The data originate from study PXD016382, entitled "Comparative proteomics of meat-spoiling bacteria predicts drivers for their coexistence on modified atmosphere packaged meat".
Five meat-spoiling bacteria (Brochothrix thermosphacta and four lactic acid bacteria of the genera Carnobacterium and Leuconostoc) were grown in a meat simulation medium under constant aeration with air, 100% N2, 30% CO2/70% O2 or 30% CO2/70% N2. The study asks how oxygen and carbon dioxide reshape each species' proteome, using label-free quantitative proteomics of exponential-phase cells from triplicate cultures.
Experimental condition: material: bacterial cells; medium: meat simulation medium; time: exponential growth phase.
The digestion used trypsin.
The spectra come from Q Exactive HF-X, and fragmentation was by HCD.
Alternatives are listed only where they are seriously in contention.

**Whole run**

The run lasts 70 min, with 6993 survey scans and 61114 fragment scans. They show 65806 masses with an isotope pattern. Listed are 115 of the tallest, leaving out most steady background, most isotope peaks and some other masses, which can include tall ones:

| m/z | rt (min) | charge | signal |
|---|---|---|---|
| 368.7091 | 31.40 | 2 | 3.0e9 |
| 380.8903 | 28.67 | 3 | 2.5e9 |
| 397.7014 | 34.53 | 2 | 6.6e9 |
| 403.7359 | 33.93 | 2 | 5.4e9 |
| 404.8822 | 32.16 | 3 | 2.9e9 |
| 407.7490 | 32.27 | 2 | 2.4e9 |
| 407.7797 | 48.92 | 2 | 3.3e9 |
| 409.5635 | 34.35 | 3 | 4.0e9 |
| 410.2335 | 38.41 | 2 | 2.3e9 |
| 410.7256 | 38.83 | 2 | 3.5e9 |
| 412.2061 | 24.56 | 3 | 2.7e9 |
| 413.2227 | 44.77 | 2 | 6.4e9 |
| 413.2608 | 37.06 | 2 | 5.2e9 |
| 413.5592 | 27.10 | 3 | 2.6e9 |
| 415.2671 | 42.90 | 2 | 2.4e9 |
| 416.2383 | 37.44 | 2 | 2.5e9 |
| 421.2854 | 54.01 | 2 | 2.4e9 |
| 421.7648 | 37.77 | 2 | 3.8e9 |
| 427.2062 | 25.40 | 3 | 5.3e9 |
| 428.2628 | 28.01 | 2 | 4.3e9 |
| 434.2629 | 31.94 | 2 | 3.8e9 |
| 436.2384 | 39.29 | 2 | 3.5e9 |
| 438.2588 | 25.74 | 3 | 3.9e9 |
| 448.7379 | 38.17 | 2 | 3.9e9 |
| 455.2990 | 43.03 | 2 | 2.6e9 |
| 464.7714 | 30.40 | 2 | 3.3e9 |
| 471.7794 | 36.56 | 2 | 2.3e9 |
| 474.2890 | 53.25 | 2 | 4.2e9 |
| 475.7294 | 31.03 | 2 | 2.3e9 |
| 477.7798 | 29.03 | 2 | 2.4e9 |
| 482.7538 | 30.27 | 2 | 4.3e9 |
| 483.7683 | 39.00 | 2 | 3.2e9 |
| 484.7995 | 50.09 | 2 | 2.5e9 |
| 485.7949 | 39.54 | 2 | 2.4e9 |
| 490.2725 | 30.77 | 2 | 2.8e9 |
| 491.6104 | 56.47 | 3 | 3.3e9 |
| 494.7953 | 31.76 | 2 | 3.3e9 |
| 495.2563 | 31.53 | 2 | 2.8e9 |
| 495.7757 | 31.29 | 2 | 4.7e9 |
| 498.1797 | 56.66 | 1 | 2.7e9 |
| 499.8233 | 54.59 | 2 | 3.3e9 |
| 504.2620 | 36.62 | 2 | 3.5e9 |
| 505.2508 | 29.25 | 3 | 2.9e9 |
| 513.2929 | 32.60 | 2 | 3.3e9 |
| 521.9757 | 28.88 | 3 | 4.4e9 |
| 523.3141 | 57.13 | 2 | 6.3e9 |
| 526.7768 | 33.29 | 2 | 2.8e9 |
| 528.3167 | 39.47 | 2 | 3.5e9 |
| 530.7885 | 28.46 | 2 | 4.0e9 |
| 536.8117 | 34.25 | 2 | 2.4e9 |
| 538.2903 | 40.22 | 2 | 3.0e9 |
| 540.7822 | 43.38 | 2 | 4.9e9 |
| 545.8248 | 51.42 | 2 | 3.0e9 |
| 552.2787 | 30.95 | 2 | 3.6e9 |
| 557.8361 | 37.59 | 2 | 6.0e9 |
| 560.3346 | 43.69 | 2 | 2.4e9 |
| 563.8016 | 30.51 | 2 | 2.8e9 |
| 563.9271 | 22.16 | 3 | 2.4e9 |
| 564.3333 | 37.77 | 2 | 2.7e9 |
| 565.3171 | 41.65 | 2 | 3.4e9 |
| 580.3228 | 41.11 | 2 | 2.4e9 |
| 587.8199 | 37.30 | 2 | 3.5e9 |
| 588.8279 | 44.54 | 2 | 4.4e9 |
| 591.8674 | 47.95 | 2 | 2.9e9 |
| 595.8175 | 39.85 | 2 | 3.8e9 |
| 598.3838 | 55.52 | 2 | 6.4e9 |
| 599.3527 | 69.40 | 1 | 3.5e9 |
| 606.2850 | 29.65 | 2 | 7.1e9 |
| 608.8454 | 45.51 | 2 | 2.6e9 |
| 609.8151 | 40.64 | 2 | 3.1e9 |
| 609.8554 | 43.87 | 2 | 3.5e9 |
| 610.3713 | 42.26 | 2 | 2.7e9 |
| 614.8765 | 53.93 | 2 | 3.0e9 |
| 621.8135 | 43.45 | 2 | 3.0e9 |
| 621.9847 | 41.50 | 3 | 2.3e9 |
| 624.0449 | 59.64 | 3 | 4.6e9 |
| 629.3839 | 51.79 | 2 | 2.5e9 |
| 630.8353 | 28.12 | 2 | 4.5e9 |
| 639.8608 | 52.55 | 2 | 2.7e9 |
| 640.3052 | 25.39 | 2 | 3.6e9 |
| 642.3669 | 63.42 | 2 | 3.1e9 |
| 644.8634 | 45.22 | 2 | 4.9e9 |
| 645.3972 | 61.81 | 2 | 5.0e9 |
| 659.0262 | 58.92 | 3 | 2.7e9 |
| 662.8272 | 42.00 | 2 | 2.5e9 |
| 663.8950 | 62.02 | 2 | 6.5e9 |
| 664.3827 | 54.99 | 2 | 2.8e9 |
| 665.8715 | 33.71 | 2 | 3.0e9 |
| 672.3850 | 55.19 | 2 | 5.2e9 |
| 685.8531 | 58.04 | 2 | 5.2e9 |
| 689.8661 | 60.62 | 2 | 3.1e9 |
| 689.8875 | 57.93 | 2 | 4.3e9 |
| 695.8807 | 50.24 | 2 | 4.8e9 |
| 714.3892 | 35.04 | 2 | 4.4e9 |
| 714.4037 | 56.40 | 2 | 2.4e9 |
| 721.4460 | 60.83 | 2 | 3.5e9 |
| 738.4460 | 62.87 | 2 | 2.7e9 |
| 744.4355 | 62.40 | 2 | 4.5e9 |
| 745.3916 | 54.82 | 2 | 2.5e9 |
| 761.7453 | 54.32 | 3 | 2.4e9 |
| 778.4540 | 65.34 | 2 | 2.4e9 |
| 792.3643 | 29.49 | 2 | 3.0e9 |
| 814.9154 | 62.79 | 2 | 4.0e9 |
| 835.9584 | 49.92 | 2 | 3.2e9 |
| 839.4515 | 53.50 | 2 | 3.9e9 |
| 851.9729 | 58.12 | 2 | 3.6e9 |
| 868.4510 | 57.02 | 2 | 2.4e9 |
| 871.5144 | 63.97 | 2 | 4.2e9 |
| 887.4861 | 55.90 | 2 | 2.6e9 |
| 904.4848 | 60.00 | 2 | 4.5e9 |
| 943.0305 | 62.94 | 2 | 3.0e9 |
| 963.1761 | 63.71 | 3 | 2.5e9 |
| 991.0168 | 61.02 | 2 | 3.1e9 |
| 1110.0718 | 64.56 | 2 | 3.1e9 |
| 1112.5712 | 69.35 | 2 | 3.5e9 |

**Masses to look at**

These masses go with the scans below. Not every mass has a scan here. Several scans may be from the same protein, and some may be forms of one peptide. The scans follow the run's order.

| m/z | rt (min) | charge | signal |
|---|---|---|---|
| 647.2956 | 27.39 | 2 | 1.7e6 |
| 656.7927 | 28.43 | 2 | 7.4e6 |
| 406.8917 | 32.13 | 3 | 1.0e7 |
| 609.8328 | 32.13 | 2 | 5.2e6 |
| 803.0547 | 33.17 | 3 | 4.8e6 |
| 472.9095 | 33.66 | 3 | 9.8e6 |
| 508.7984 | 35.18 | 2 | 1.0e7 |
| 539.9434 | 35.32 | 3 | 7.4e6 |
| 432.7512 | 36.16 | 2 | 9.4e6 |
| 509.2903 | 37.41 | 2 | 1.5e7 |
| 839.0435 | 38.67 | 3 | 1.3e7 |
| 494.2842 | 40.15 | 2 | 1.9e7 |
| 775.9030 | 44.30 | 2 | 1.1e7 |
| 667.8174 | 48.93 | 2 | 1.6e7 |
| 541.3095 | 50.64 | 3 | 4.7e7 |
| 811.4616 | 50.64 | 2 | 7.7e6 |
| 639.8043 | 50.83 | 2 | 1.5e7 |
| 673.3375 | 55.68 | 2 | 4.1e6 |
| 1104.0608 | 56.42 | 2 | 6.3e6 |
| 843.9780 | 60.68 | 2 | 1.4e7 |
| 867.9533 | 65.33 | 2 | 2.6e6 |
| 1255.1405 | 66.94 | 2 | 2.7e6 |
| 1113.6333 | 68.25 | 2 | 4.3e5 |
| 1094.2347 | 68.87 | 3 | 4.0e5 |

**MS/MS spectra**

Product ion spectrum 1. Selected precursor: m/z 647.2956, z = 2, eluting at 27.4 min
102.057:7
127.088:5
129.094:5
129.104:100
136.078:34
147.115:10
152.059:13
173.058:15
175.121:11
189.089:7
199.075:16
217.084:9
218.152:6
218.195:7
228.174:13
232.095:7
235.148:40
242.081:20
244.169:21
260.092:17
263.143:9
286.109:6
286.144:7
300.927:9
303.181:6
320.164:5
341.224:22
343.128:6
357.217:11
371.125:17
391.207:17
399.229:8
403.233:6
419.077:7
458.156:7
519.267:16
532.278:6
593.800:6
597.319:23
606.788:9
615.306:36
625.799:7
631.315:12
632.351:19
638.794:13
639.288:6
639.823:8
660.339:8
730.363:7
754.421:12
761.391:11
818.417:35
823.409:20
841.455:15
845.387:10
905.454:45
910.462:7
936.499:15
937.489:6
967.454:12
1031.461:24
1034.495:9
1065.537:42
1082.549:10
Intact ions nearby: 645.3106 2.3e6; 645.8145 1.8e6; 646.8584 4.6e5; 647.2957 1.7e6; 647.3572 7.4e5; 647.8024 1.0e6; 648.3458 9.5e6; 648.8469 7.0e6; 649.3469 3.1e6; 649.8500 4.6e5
Proposed sequence: DGSESGEIQM[Oxidation]PK
Conf.: confident, 99%
From: Multidrug ABC transporter ATP-binding protein (CKN69_10305, A0A7Z8CXA4)
Fragment ions:
Imm-E 102.057
y1-18 129.104
y1 147.115
b2 173.058
a3 232.095
b3-18 242.081
y2 244.169
b3 260.092
b4-18 371.125
y3 391.207
b5-18 458.156
y4 519.267
y5 632.351
y7-64 754.421
y6 761.391
y7 818.417
y8-64 841.455
y8 905.454
y9 1034.495
Likely also present: VYGEDGGQM[Oxidation]PPK [z=2] - b2 263.143, b3 320.164, y3 341.224, y7 730.363, y10 1031.461

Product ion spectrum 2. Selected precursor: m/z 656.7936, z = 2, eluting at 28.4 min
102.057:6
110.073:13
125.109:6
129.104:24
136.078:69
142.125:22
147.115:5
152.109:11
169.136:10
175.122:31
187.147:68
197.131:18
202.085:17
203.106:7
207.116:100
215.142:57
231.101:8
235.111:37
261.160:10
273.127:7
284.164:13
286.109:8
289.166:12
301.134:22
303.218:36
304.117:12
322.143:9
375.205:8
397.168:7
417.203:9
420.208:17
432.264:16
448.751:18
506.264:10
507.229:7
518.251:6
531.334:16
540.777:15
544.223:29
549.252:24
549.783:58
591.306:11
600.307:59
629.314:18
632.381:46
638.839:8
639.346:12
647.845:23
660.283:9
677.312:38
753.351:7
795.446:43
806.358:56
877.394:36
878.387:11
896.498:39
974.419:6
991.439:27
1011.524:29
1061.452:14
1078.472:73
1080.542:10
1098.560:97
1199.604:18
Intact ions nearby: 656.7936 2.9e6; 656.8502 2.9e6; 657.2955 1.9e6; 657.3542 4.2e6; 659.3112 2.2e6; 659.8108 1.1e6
Proposed sequence: AYSNAEQEMNR
Conf.: confident, 99%
From: Multidrug ABC transporter ATP-binding protein (CKN69_10305, A0A7Z8CXA4)
Fragment ions:
Imm-E 102.057
Imm-Y 136.078
y1 175.122
a2 207.116
b2 235.111
y2 289.166
b3 322.143
y3 420.208
b5 507.229
y4 549.252
y5-17 660.283
y5 677.312
y6 806.358
y7 877.394
y8-17 974.419
y8 991.439
y9-17 1061.452
y9 1078.472
Likely also present: LTSDTYTVEKR [z=2] - b2 215.142, y2 303.218, b4 417.203, y3 432.264, b5 518.251, y4 531.334, y5 632.381, y6 795.446, y7 896.498, y8 1011.524, y9 1098.560, y10 1199.604

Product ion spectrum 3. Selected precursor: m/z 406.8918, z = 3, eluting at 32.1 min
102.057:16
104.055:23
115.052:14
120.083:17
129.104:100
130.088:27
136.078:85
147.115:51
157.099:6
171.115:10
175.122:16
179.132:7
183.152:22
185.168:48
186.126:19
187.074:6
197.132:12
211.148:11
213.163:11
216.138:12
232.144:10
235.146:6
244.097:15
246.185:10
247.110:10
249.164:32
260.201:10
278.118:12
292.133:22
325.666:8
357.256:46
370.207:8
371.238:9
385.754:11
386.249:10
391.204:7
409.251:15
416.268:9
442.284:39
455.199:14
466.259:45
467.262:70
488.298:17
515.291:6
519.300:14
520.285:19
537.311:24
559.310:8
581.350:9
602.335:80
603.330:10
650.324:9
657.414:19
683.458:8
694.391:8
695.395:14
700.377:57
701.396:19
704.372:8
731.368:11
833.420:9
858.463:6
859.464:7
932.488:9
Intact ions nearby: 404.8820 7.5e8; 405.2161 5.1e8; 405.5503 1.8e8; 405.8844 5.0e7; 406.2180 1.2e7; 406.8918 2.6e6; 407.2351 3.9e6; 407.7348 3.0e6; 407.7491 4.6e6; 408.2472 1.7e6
Proposed sequence: TGKVETDMPIK
Conf.: confident, 99%
From: Multidrug ABC transporter ATP-binding protein (CKN69_10305, A0A7Z8CXA4)
Fragment ions:
Imm-E 102.057
Imm-M 104.055
y1-18 129.104
y1-17 130.088
y1 147.115
y3^2 179.132
y2 260.201
y3 357.256
b4 386.249
y4 488.298
b5 515.291
y10^2 559.310
y5 603.330
y6 704.372
b7 731.368
y7 833.420
y8 932.488

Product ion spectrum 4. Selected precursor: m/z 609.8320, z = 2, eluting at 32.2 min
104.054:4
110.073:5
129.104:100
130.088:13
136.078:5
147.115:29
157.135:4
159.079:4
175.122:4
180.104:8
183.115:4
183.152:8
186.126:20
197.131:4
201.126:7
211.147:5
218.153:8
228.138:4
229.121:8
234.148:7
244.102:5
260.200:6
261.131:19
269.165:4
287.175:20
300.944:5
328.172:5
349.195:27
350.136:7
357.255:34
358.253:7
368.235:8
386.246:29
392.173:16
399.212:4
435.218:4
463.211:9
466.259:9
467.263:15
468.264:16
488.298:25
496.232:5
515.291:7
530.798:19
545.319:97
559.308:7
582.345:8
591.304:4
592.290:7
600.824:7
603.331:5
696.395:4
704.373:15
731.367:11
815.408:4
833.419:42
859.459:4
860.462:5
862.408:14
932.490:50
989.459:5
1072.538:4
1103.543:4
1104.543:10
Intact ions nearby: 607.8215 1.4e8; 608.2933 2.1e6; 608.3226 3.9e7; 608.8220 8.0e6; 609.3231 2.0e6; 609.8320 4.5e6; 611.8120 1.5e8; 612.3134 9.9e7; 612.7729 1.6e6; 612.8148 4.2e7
The same neutral mass as scan 3, in a different charge state and at about the same time. Recurring here: scan 3's y2, y3, y4, y5, y6, y7, y8 and y10^2.
Proposed sequence: TGKVETDMPIK
Conf.: confident, 99%
From: Multidrug ABC transporter ATP-binding protein (CKN69_10305, A0A7Z8CXA4)
Fragment ions:
Imm-M 104.054
y1-18 129.104
y1-17 130.088
y1 147.115
b2 159.079
internal PI-28 183.152
internal GK 186.126
internal VE-28 201.126
internal PI 211.147
internal VE 229.121
y2 260.200
b3-18 269.165
b3 287.175
y3 357.255
b4-18 368.235
b4 386.246
y4 488.298
b5 515.291
y9^2 530.798
y10^2 559.308
prec-18^2 600.824
y5 603.331
y6 704.373
b7 731.367
y7-18 815.408
y7 833.419
b8 862.408
y8 932.490

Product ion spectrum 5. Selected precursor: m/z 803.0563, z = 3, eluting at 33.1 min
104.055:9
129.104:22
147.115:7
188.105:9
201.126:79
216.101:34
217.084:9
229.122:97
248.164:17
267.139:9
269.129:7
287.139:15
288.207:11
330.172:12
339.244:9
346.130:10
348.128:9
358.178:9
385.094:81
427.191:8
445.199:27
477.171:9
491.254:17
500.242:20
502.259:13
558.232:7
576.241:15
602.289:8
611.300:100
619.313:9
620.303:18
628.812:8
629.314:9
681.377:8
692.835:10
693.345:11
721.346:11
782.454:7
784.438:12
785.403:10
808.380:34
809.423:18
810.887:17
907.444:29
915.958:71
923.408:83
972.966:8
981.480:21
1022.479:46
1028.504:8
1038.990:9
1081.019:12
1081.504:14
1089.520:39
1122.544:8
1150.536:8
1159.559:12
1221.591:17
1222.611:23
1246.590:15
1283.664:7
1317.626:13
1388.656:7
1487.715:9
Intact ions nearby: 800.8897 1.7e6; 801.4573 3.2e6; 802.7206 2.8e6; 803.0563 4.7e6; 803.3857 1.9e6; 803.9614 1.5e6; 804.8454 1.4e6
Proposed sequence: VETDMPIKNNNQVDSTENETK picked at isotope +1
Conf.: confident, 99%
From: Multidrug ABC transporter ATP-binding protein (CKN69_10305, A0A7Z8CXA4)
Fragment ions:
Imm-M 104.055
y1-18 129.104
y1 147.115
a2 201.126
internal TD 217.084
b2 229.122
y2 248.164
b3 330.172
internal PIK 339.244
internal ETD 346.130
internal TDM 348.128
b4-18 427.191
b4 445.199
internal ETDM 477.171
y4 491.254
b5-18 558.232
b5 576.241
y5-18 602.289
y5 620.303
b11^2 628.812
b11^2 M+1 629.314
internal PIKNNN 681.377
b12^2 692.835
y6 721.346
y7 808.380
y14^2 810.887
y16-17^2 907.444
y16^2 915.958
y8 923.408
y17-17^2 972.966
y17^2 981.480
y9 1022.479
y18^2 1038.990
y19^2 1089.520
y10 1150.536

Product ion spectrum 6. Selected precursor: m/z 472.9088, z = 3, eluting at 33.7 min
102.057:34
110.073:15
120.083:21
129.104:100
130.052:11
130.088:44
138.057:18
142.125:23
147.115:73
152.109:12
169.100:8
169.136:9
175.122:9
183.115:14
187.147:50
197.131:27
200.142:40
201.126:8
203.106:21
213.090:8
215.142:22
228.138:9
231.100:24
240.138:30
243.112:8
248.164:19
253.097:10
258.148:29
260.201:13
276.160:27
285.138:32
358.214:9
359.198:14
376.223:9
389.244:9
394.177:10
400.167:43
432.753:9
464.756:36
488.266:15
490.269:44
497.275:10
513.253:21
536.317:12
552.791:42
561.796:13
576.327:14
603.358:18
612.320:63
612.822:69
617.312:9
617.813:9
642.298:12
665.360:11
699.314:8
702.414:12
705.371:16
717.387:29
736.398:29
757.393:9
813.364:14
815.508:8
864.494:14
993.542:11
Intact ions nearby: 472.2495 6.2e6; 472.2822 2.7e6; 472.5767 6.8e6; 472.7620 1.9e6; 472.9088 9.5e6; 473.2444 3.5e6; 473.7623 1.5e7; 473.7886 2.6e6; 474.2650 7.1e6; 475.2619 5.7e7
Proposed sequence: FHDLEGNLNQTK picked at isotope +1
Conf.: confident, 99%
From: Multidrug ABC transporter ATP-binding protein (CKN69_10305, A0A7Z8CXA4)
Fragment ions:
Imm-E 102.057
Imm-H 110.073
Imm-F 120.083
y1-18 129.104
y1-17 130.088
y1 147.115
y2 248.164
b2 285.138
y3-18 358.214
y3 376.223
b3 400.167
y4 490.269
b4 513.253
y5 603.358
b5 642.298
b6 699.314
y7-17 757.393
b7 813.364

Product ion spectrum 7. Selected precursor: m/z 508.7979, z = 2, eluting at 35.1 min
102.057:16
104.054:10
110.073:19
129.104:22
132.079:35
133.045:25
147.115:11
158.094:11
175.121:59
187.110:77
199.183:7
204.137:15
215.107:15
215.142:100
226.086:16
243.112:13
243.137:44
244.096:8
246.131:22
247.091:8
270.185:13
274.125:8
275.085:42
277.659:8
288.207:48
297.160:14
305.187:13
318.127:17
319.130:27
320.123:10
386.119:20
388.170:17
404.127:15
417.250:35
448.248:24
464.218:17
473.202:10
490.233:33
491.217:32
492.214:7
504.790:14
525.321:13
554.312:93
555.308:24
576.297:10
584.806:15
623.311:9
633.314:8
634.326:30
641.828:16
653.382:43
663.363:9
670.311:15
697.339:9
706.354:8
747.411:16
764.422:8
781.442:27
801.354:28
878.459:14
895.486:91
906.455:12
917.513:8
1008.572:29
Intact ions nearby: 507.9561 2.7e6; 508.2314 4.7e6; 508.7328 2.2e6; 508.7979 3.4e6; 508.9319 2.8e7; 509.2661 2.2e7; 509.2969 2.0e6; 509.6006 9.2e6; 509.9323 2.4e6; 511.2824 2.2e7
Proposed sequence: VGLIGTNGTGK
Conf.: fairly confident, 90%
From: Multidrug ABC transporter ATP-binding protein (CKN69_10305, A0A7Z8CXA4)
Fragment ions:
a2 129.104
y1 147.115
y2-17 187.110
y2 204.137
b3 270.185
y3 305.187
y7 634.326
y8 747.411
y10 917.513

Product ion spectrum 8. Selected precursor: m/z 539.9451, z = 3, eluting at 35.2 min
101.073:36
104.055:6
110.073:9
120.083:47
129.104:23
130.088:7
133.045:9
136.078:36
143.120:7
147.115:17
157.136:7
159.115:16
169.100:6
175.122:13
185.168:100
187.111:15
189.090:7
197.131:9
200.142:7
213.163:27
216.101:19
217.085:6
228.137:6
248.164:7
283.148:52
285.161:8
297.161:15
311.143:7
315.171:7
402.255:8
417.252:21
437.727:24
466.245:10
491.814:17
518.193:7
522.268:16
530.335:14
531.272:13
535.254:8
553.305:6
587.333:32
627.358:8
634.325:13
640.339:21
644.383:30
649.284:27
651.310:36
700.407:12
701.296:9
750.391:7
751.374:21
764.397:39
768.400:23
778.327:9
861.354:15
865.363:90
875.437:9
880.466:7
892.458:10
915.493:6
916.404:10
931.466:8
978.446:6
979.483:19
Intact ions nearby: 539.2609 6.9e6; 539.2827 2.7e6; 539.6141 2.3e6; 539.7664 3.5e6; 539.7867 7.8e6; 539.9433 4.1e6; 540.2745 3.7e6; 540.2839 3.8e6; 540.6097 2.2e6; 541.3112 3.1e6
Proposed sequence: KAEQEDC[Carbamidomethyl]INIGNVK
Conf.: fairly confident, 90%
From: GntR family transcriptional regulator (CKN69_03275, A0A2R7ZR47)
Fragment ions:
Imm-Q 101.073
y1-18 129.104
y1-17 130.088
Imm-C(cam) 133.045
y1 147.115
b2 200.142
y4 417.252
y5 530.335
y6-17 627.358
y6 644.383
b7 861.354
Likely also present: VSQIEDM[Oxidation]LK [z=2] - b2 187.111, b3 315.171, y4 522.268, y5 651.310, y6 764.397, y7 892.458

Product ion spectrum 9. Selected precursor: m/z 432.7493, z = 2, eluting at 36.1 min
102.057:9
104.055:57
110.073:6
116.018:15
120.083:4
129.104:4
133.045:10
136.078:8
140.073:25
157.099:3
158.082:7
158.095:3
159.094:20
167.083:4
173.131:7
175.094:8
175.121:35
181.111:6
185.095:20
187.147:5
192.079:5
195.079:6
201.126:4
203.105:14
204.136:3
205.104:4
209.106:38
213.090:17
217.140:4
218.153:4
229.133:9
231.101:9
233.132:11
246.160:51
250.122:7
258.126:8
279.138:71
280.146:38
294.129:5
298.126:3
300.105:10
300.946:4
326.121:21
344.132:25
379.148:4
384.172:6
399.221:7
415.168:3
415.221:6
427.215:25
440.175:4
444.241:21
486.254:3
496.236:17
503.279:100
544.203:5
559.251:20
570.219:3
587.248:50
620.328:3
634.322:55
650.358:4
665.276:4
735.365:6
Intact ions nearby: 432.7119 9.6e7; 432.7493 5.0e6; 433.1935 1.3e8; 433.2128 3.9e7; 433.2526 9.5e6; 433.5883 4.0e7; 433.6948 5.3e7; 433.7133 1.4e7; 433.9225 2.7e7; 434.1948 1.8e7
Proposed sequence: LTFVEQK
Conf.: leaning, 75%
From: Multidrug ABC transporter ATP-binding protein (CKN69_10305, A0A7Z8CXA4), if the peptide is right
Fragment ions:
Imm-F 120.083
a2 187.147
y4-17 486.254
y4 503.279
y5 650.358

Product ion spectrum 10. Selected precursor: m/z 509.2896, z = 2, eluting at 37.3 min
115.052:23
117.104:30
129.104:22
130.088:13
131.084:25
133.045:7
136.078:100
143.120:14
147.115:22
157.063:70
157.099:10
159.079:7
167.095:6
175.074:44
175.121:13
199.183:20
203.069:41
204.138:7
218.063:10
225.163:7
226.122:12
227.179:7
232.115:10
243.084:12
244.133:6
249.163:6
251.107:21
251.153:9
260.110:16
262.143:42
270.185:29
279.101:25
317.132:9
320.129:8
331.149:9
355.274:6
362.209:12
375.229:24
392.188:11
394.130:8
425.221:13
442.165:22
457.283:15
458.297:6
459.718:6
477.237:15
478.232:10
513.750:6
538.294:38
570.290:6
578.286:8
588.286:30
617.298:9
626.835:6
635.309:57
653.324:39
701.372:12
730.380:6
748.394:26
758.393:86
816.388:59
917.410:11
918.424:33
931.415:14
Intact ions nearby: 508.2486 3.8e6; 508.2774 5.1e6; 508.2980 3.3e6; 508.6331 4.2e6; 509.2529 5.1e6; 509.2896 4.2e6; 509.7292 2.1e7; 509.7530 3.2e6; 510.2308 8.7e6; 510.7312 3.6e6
Against scan 7, this peptide measures about 0.98 Da heavier. The peaks in common include that scan's b3, y1 and y2. Shifted by that mass: that scan's y7 to 635.309, y8 to 748.394.
Proposed sequence: VGLIGTN[Deamidated]GTGK
Conf.: confident, 99%
From: Multidrug ABC transporter ATP-binding protein (CKN69_10305, A0A7Z8CXA4)
Fragment ions:
a2 129.104
y1-17 130.088
y1 147.115
b2 157.099
y2 204.138
b3 270.185
y4 362.209
y5 477.237
y6 578.286
y7-18 617.298
y7 635.309
y8-18 730.380
y8 748.394

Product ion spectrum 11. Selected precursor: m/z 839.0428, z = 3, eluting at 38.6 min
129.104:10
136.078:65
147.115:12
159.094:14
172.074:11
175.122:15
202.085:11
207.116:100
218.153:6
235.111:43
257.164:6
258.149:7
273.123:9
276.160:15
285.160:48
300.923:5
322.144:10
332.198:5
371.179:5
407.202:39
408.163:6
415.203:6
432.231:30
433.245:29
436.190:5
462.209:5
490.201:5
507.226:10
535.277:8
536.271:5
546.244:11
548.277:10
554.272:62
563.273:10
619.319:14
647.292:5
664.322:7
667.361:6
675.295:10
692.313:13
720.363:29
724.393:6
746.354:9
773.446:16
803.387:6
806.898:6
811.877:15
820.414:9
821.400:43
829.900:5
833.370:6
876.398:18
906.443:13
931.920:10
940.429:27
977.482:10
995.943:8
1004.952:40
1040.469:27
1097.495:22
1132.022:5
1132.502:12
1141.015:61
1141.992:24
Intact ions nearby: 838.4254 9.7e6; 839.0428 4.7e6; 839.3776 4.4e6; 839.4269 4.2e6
Against scan 2, the neutral mass is about 1202.53 Da heavier. Recurring here: that scan's b2, b3 and b5.
Proposed sequence: AYSNAEQEMNREDAWTADTNAK
Conf.: confident, 99%
From: Multidrug ABC transporter ATP-binding protein (CKN69_10305, A0A7Z8CXA4)
Fragment ions:
y1-18 129.104
Imm-Y 136.078
y1 147.115
Imm-W 159.094
internal SN 202.085
a2 207.116
y2 218.153
b2 235.111
internal SNA 273.123
b3 322.144
y3 332.198
y4 433.245
b4 436.190
b5-17 490.201
b5 507.226
y5 548.277
y6 619.319
y7 720.363
y13^2 746.354
y14^2 811.877
prec-17^3 833.370
y15^2 876.398
y8 906.443
y16-17^2 931.920
y16^2 940.429
y9 977.482
y17-18^2 995.943
y17^2 1004.952
y18^2 1040.469
y19^2 1097.495
y20-17^2 1132.502
y20^2 1141.015

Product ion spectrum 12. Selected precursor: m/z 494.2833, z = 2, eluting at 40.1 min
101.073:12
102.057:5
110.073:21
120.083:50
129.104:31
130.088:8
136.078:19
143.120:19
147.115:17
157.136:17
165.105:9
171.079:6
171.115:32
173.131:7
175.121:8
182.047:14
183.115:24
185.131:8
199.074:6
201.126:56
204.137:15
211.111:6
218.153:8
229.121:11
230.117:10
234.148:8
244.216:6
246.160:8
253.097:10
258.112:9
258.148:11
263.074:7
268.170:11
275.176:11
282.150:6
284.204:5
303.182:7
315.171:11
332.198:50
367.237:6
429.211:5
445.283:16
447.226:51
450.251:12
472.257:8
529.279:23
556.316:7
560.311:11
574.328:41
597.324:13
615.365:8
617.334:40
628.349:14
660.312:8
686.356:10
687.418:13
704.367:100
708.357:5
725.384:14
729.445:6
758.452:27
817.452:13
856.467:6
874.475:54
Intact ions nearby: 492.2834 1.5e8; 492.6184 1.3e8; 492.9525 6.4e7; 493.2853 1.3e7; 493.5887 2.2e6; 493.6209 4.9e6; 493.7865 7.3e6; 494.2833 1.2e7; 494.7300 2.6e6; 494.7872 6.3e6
Proposed sequence: IGISGLN[Deamidated]GAGK
Conf.: confident, 99%
From: Multidrug ABC transporter ATP-binding protein (CKN69_10305, A0A7Z8CXA4)
Fragment ions:
y1-18 129.104
y1-17 130.088
a2 143.120
y1 147.115
b2 171.115
internal IS-28 173.131
internal IS-18 183.115
internal IS 201.126
y2 204.137
internal LN[Deamidated] 229.121
y3-17 258.148
y3 275.176
b3 284.204
y4-17 315.171
y4 332.198
y5 447.226
y6 560.311
y7 617.334
y8-18 686.356
y8 704.367
y9 817.452
y10-18 856.467
y10 874.475

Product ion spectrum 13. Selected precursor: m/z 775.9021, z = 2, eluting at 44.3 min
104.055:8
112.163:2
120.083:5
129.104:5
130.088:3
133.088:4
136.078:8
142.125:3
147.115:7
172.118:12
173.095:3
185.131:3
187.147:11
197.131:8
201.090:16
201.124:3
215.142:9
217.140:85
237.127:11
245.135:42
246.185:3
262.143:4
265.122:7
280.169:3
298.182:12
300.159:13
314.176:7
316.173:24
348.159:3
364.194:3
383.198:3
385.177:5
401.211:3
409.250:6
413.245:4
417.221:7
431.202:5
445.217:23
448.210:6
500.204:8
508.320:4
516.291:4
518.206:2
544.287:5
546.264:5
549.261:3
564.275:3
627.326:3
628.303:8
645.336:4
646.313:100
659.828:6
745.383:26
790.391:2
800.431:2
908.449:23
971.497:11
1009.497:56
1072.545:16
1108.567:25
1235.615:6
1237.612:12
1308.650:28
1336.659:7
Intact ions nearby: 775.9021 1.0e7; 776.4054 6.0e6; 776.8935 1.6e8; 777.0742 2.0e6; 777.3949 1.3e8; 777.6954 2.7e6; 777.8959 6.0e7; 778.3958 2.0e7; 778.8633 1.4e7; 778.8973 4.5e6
Proposed sequence: ITTYTGNYEVYVK
Conf.: confident, 99%
From: Multidrug ABC transporter ATP-binding protein (CKN69_10305, A0A7Z8CXA4)
Fragment ions:
y1-18 129.104
y1-17 130.088
Imm-Y 136.078
y1 147.115
a2 187.147
b2-18 197.131
b2 215.142
y2 246.185
b3-18 298.182
y3 409.250
y4 508.320
y11-18^2 659.828
y6 800.431
y8 971.497
y9 1072.545
y10 1235.615
y11 1336.659
Likely also present: MIAEVTYVPTGEDK [z=2] - b2 245.135, y2 262.143, b3 316.173, b4 445.217, y4 448.210, b5 544.287, y5 549.261, b6 645.336, y6 646.313, y7 745.383, y8 908.449, y9 1009.497, y10 1108.567, y11 1237.612, y12 1308.650

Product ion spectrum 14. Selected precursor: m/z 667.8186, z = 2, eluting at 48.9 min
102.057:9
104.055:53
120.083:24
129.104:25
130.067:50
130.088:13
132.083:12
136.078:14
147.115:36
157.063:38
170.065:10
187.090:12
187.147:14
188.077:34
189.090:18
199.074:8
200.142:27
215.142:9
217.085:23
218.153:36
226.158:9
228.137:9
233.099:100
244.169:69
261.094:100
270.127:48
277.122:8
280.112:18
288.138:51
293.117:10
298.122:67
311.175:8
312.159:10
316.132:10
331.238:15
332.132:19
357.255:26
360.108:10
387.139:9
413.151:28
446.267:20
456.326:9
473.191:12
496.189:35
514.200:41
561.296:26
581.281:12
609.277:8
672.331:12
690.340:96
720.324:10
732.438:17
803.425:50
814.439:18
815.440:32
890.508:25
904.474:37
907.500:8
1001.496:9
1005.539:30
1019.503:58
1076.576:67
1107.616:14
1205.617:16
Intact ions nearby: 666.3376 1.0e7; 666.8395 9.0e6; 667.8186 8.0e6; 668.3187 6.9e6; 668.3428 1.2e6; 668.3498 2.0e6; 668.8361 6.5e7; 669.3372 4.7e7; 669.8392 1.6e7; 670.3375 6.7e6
Proposed sequence: EWDTIEDDIAK
Conf.: confident, 99%
From: Multidrug ABC transporter ATP-binding protein (CKN69_10305, A0A7Z8CXA4)
Fragment ions:
a1 102.057
y1-18 129.104
y1-17 130.088
y1 147.115
y2-18 200.142
y2 218.153
a2 288.138
b2-18 298.122
b2 316.132
y3 331.238
internal EDD 360.108
b3-18 413.151
y4 446.267
internal IEDD 473.191
b4-18 514.200
y5 561.296
y6-18 672.331
y6 690.340
y7 803.425
y8 904.474
y9-18 1001.496
y9 1019.503

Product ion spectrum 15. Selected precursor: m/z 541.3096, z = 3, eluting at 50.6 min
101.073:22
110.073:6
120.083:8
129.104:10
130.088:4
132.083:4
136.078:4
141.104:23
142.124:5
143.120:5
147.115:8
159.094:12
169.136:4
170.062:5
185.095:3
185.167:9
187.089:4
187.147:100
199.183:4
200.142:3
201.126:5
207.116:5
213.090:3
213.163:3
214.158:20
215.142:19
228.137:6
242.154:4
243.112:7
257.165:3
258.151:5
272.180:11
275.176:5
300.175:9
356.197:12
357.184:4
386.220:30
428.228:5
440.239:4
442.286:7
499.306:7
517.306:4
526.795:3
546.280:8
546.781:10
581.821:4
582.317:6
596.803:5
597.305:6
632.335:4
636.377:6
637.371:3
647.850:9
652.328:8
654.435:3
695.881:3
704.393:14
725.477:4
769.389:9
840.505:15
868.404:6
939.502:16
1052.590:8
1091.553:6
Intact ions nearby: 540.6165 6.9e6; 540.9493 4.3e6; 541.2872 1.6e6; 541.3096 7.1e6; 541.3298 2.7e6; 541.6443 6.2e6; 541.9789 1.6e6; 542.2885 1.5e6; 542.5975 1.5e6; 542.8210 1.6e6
Proposed sequence: TILNQLGIHDLEQK
Conf.: confident, 99%
From: Multidrug ABC transporter ATP-binding protein (CKN69_10305, A0A7Z8CXA4)
Fragment ions:
Imm-Q 101.073
Imm-H 110.073
y1-18 129.104
y1-17 130.088
y1 147.115
a2 187.147
b2 215.142
y2-18 257.165
y2-17 258.151
y2 275.176
internal LNQ 356.197
y4 517.306
y9^2 526.795
y10-18^2 581.821
y10-17^2 582.317
y5 632.335
y11^2 647.850
y12-17^2 695.881
y12^2 704.393
y6 769.389
y8 939.502
y9 1052.590

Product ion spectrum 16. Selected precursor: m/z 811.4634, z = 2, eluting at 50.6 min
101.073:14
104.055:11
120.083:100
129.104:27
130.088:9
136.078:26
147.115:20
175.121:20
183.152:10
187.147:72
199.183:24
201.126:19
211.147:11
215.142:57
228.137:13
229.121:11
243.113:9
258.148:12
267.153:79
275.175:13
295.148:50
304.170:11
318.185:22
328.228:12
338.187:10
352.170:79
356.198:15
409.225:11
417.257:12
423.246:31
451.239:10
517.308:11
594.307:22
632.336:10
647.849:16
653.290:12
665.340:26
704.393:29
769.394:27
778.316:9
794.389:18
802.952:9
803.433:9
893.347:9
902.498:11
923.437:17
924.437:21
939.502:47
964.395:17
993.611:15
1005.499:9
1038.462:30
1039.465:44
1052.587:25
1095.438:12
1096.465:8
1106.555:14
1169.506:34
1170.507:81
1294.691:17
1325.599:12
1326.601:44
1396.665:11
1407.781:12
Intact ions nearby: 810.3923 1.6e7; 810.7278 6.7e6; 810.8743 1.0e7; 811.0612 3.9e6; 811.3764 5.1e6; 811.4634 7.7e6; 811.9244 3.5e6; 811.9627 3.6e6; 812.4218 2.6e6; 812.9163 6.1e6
The same neutral mass as scan 15, at another charge and at about the same time. The peaks in common include scan 15's y2, y4, y5, y6, y8, y9, y11^2 and y12^2.
Proposed sequence: TILNQLGIHDLEQK
Conf.: confident, 99%
From: Multidrug ABC transporter ATP-binding protein (CKN69_10305, A0A7Z8CXA4)
Fragment ions:
Imm-Q 101.073
y1-18 129.104
y1-17 130.088
y1 147.115
a2 187.147
b2 215.142
y2-17 258.148
y2 275.175
b3 328.228
internal LNQ 356.198
y4 517.308
y5 632.336
y11^2 647.849
y12^2 704.393
y6 769.394
prec-17^2 802.952
y8 939.502
y9 1052.587
y11 1294.691
y12 1407.781
Likely also present: FFGVMDEEAGQAYR [z=2] - y1 175.121, b2 295.148, y2 338.187, b3 352.170, y3 409.225, b4 451.239, y5 594.307, y7 794.389, y8 923.437, y9 1038.462, y10 1169.506, y12 1325.599

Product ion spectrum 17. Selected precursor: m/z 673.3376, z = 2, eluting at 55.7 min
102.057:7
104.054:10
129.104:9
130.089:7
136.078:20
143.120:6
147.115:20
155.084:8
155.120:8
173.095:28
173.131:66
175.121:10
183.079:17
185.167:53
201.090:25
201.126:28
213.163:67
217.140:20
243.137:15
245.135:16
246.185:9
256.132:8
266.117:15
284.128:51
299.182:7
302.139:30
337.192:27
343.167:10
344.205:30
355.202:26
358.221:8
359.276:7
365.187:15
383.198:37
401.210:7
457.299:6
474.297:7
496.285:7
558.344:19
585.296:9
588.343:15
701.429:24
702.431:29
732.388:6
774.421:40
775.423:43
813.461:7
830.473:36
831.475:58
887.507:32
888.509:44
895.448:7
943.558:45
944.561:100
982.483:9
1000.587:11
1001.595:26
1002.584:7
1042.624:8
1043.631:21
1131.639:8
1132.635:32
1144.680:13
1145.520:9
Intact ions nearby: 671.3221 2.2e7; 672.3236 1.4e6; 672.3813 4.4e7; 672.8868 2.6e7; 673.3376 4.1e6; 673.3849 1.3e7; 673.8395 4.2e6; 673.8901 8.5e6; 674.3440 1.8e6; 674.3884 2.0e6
Proposed sequence: SIYSYIEDDLK
Conf.: fairly confident, 90%
From: GntR family transcriptional regulator (CKN69_03275, A0A2R7ZR47)
Fragment ions:
Imm-E 102.057
y1-18 129.104
y1-17 130.089
Imm-Y 136.078
y1 147.115
a2 173.131
b2 201.126
y6 732.388
y7 895.448
y8 982.483
Likely also present: EATVLELNDLVK [z=2] - b2 201.090, y2 246.185, b3 302.139, b4 401.210, y4 474.297, y5 588.343, y6 701.429, y7 830.473, y8 943.558, y9 1042.624

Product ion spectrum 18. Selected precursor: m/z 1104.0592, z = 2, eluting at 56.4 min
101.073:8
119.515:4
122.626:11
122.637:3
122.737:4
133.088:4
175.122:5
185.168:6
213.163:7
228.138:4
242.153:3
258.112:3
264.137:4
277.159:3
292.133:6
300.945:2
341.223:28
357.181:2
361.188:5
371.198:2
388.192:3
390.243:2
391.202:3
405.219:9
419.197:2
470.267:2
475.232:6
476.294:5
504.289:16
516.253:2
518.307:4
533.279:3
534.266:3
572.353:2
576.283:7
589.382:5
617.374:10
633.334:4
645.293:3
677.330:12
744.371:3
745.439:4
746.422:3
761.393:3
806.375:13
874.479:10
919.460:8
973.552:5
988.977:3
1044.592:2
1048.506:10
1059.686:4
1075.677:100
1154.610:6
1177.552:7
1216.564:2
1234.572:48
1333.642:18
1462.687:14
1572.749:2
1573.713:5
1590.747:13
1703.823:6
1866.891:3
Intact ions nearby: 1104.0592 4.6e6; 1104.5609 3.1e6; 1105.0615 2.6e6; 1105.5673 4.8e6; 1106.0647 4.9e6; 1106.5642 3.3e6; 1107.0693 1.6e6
Proposed sequence: LVQYLQEVGEEIETTNGER
Conf.: confident, 99%
From: Multidrug ABC transporter ATP-binding protein (CKN69_10305, A0A7Z8CXA4)
Fragment ions:
Imm-Q 101.073
y1 175.122
a2 185.168
b2 213.163
internal VQ 228.138
internal LQ 242.153
internal QE 258.112
internal QY-28 264.137
internal YL 277.159
internal QY 292.133
b3 341.223
internal QEV 357.181
y3 361.188
internal LQE 371.198
internal VQY 391.202
internal QYL 405.219
internal LQEV 470.267
y4 475.232
a4 476.294
b4 504.289
internal QYLQ 533.279
internal YLQE 534.266
y5 576.283
a5 589.382
b5 617.374
y6 677.330
b6 745.439
y7 806.375
b7 874.479
y8 919.460
b8 973.552
y17-18^2 988.977
y9 1048.506
y10 1177.552
y11-18 1216.564
y11 1234.572
y12 1333.642
y13 1462.687
y14-18 1572.749
y14-17 1573.713
y14 1590.747
y15 1703.823
y16 1866.891

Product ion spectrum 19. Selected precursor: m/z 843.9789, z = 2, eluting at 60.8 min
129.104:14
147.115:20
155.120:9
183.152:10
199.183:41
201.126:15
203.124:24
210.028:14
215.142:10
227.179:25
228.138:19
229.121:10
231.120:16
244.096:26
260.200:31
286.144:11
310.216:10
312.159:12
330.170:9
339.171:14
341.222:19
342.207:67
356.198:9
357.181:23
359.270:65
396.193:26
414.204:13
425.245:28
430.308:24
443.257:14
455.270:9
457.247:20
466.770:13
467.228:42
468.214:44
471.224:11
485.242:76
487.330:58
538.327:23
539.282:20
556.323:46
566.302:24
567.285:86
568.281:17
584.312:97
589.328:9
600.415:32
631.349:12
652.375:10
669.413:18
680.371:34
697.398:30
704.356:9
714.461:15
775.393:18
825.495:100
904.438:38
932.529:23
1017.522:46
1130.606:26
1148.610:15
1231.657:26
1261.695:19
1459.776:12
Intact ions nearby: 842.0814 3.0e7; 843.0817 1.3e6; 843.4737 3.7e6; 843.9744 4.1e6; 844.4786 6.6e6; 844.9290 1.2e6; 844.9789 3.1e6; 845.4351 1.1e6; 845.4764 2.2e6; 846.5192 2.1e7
Proposed sequence: LLDLTLIEADEELAK picked at isotope +1
Conf.: confident, 99%
From: GntR family transcriptional regulator (CKN69_03275, A0A2R7ZR47)
Fragment ions:
y1-18 129.104
y1 147.115
a2 199.183
y2-17 201.126
b2 227.179
internal DLT-18 312.159
internal DLT 330.170
b3 342.207
y4-17 443.257
b5-18 538.327
y5 589.328
y6 704.356
y7 775.393
y8 904.438
y9 1017.522
y10 1130.606
y11 1231.657
y13 1459.776

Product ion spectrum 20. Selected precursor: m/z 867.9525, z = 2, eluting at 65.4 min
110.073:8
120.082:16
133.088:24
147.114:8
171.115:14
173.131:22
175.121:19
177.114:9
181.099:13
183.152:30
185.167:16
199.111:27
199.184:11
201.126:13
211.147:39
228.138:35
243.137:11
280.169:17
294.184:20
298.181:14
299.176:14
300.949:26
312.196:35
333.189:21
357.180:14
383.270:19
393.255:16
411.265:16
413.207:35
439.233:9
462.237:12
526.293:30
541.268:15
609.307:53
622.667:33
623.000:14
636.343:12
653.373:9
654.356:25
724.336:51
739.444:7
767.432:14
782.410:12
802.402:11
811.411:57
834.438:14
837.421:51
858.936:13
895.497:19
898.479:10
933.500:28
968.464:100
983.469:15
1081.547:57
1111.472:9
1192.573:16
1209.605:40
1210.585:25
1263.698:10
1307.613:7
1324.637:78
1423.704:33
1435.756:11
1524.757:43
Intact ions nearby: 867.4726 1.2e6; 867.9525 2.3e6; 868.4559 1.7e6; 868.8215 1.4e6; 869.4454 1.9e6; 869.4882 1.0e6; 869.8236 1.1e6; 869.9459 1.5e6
Proposed sequence: LPTVDQLMIDFEASR
Conf.: confident, 99%
From: GntR family transcriptional regulator (CKN69_03275, A0A2R7ZR47)
Fragment ions:
Imm-F 120.082
internal PT-28 171.115
internal TV-28 173.131
y1 175.121
internal PT-18 181.099
a2 183.152
internal PT 199.111
internal TV 201.126
b2 211.147
internal PTV-18 280.169
b3-18 294.184
internal PTV 298.181
b3 312.196
y3 333.189
internal DQL 357.180
a4 383.270
b4-18 393.255
b4 411.265
internal PTVD 413.207
y4 462.237
b5 526.293
internal PTVDQ 541.268
y5 609.307
b6-18 636.343
b6 654.356
y6 724.336
a7 739.444
b7 767.432
y14-18^2 802.402
y14^2 811.411
y7 837.421
prec-18^2 858.936
b8 898.479
y8 968.464
y9 1081.547
y10-17 1192.573
y10 1209.605
y11-17 1307.613
y11 1324.637
y12 1423.704
y13 1524.757

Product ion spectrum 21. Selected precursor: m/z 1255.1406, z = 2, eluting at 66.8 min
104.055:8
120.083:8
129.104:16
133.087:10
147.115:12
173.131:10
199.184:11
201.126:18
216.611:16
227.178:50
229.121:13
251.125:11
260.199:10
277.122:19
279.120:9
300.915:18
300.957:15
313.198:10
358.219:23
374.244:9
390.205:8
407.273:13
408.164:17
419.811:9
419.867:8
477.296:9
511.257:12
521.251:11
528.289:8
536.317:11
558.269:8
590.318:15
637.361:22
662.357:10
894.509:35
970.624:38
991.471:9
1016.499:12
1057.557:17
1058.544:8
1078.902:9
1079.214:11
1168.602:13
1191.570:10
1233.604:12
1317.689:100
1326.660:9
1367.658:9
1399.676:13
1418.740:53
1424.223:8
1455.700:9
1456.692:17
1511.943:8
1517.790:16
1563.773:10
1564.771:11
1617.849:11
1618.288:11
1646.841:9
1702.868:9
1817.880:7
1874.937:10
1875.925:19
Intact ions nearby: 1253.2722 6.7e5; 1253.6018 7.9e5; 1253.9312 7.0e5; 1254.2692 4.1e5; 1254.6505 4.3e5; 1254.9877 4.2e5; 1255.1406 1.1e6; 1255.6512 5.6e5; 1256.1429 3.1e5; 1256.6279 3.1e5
Proposed sequence: LLMFEGN[Deamidated]GQVTPYYGSITEFLK picked at isotope +1
Conf.: fairly confident, 85%
Runners-up: LLMFEGNGQ[Deamidated]VTPYYGSITEFLK picked at isotope +1, doubtful, 5%
From: Multidrug ABC transporter ATP-binding protein (CKN69_10305, A0A7Z8CXA4)
Fragment ions, assuming the first:
Imm-M 104.055
Imm-F 120.083
y1-18 129.104
y1 147.115
internal VT-28 173.131
a2 199.184
internal VT 201.126
b2 227.178
internal MF-28 251.125
y2 260.199
internal FE 277.122
internal MF 279.120
b3 358.219
internal EFL 390.205
y3 407.273
internal MFE 408.164
internal LMFE 521.251
y4 536.317
y5 637.361
y8 894.509
b9 991.471
y9 1057.557
b11 1191.570
y11 1317.689
y12 1418.740
y13 1517.790
y15 1702.868
y16 1817.880
y17 1874.937
y17 M+1 1875.925

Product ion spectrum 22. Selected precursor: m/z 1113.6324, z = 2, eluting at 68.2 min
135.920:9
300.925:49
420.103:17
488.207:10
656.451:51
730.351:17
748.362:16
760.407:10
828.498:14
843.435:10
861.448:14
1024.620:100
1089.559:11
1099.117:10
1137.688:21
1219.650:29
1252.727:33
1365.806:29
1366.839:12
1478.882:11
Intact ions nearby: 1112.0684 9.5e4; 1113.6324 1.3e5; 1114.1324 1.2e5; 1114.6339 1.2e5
Proposed sequence: LTADEAFLLDLPVGDPSLIVK
Conf.: fairly confident, 90%
From: GntR family transcriptional regulator (CKN69_03275, A0A2R7ZR47)
Fragment ions:
y6 656.451
b7-18 730.351
b7 748.362
y8 828.498
b8-18 843.435
b8 861.448
y10 1024.620
b10 1089.559
y11 1137.688
y12 1252.727
y13 1365.806
y14 1478.882

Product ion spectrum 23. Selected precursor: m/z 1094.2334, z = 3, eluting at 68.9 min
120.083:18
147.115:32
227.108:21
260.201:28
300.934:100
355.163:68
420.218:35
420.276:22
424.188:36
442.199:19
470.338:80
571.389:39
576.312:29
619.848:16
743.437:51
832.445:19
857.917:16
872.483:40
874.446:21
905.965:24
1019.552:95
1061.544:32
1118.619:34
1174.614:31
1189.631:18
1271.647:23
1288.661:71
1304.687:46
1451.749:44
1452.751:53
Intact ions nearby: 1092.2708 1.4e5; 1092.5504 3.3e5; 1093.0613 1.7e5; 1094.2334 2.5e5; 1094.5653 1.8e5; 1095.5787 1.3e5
Proposed sequence: IGYLEQQTQLNPEQSVFDAVFEGDTPILK picked at isotope +1
Conf.: fairly confident, 90%
From: Multidrug ABC transporter ATP-binding protein (CKN69_10305, A0A7Z8CXA4)
Fragment ions:
Imm-F 120.083
y1 147.115
y2 260.201
internal PEQ 355.163
internal PEQS 442.199
y4 470.338
y5 571.389
b5 576.312
y7 743.437
b7 832.445
y8 872.483
y16-18^2 874.446
y9 1019.552
b9 1061.544
y10 1118.619
b10 1174.614
y11 1189.631
b11-17 1271.647
b11 1288.661
y12 1304.687
y13 1451.749
y13 M+1 1452.751

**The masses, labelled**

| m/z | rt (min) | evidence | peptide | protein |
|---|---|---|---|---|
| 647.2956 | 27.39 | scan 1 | DGSESGEIQM[Oxidation]PK | Multidrug ABC transporter ATP-binding protein (A0A7Z8CXA4) |
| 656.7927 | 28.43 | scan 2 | AYSNAEQEMNR | Multidrug ABC transporter ATP-binding protein (A0A7Z8CXA4) |
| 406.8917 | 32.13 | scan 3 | TGKVETDMPIK | Multidrug ABC transporter ATP-binding protein (A0A7Z8CXA4) |
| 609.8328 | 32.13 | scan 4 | TGKVETDMPIK | Multidrug ABC transporter ATP-binding protein (A0A7Z8CXA4) |
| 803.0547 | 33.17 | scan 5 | VETDMPIKNNNQVDSTENETK picked at isotope +1 | Multidrug ABC transporter ATP-binding protein (A0A7Z8CXA4) |
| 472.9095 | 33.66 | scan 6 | FHDLEGNLNQTK picked at isotope +1 | Multidrug ABC transporter ATP-binding protein (A0A7Z8CXA4) |
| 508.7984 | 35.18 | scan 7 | VGLIGTNGTGK | Multidrug ABC transporter ATP-binding protein (A0A7Z8CXA4) |
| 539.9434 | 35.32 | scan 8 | KAEQEDC[Carbamidomethyl]INIGNVK | GntR family transcriptional regulator (A0A2R7ZR47) |
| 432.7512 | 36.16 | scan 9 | LTFVEQK (uncertain) | Multidrug ABC transporter ATP-binding protein (A0A7Z8CXA4), if the peptide is right |
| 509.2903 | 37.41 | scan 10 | VGLIGTN[Deamidated]GTGK | Multidrug ABC transporter ATP-binding protein (A0A7Z8CXA4) |
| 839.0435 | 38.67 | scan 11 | AYSNAEQEMNREDAWTADTNAK | Multidrug ABC transporter ATP-binding protein (A0A7Z8CXA4) |
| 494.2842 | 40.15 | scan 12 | IGISGLN[Deamidated]GAGK | Multidrug ABC transporter ATP-binding protein (A0A7Z8CXA4) |
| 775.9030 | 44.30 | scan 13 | ITTYTGNYEVYVK | Multidrug ABC transporter ATP-binding protein (A0A7Z8CXA4) |
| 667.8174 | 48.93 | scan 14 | EWDTIEDDIAK | Multidrug ABC transporter ATP-binding protein (A0A7Z8CXA4) |
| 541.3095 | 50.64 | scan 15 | TILNQLGIHDLEQK | Multidrug ABC transporter ATP-binding protein (A0A7Z8CXA4) |
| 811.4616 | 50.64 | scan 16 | TILNQLGIHDLEQK | Multidrug ABC transporter ATP-binding protein (A0A7Z8CXA4) |
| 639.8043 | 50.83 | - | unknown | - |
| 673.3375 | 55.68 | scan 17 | SIYSYIEDDLK | GntR family transcriptional regulator (A0A2R7ZR47) |
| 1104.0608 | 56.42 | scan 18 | LVQYLQEVGEEIETTNGER | Multidrug ABC transporter ATP-binding protein (A0A7Z8CXA4) |
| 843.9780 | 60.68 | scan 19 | LLDLTLIEADEELAK picked at isotope +1 | GntR family transcriptional regulator (A0A2R7ZR47) |
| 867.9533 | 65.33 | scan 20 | LPTVDQLMIDFEASR | GntR family transcriptional regulator (A0A2R7ZR47) |
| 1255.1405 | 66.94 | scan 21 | LLMFEGN[Deamidated]GQVTPYYGSITEFLK picked at isotope +1 | Multidrug ABC transporter ATP-binding protein (A0A7Z8CXA4) |
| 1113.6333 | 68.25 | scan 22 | LTADEAFLLDLPVGDPSLIVK | GntR family transcriptional regulator (A0A2R7ZR47) |
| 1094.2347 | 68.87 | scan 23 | IGYLEQQTQLNPEQSVFDAVFEGDTPILK picked at isotope +1 | Multidrug ABC transporter ATP-binding protein (A0A7Z8CXA4) |

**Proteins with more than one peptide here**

- Scans 1, 2, 3, 4, 5, 6, 7, 10, 11, 12, 13, 14, 15, 16, 18, 21 and 23: 14 peptides of Multidrug ABC transporter ATP-binding protein (CKN69_10305, A0A7Z8CXA4). These scans cover residues 32-42, 53-64, 68-96, 120-155, 233-245, 290-301, 348-358, 400-418, 508-529, 533-556 and 568-578 of its 628 residues. Scan 9 may belong here too.
- Scans 8, 17, 19, 20 and 22: 5 peptides of GntR family transcriptional regulator (CKN69_03275, A0A2R7ZR47). These scans cover residues 26-40, 68-81, 96-110, 157-167 and 182-202 of its 234 residues.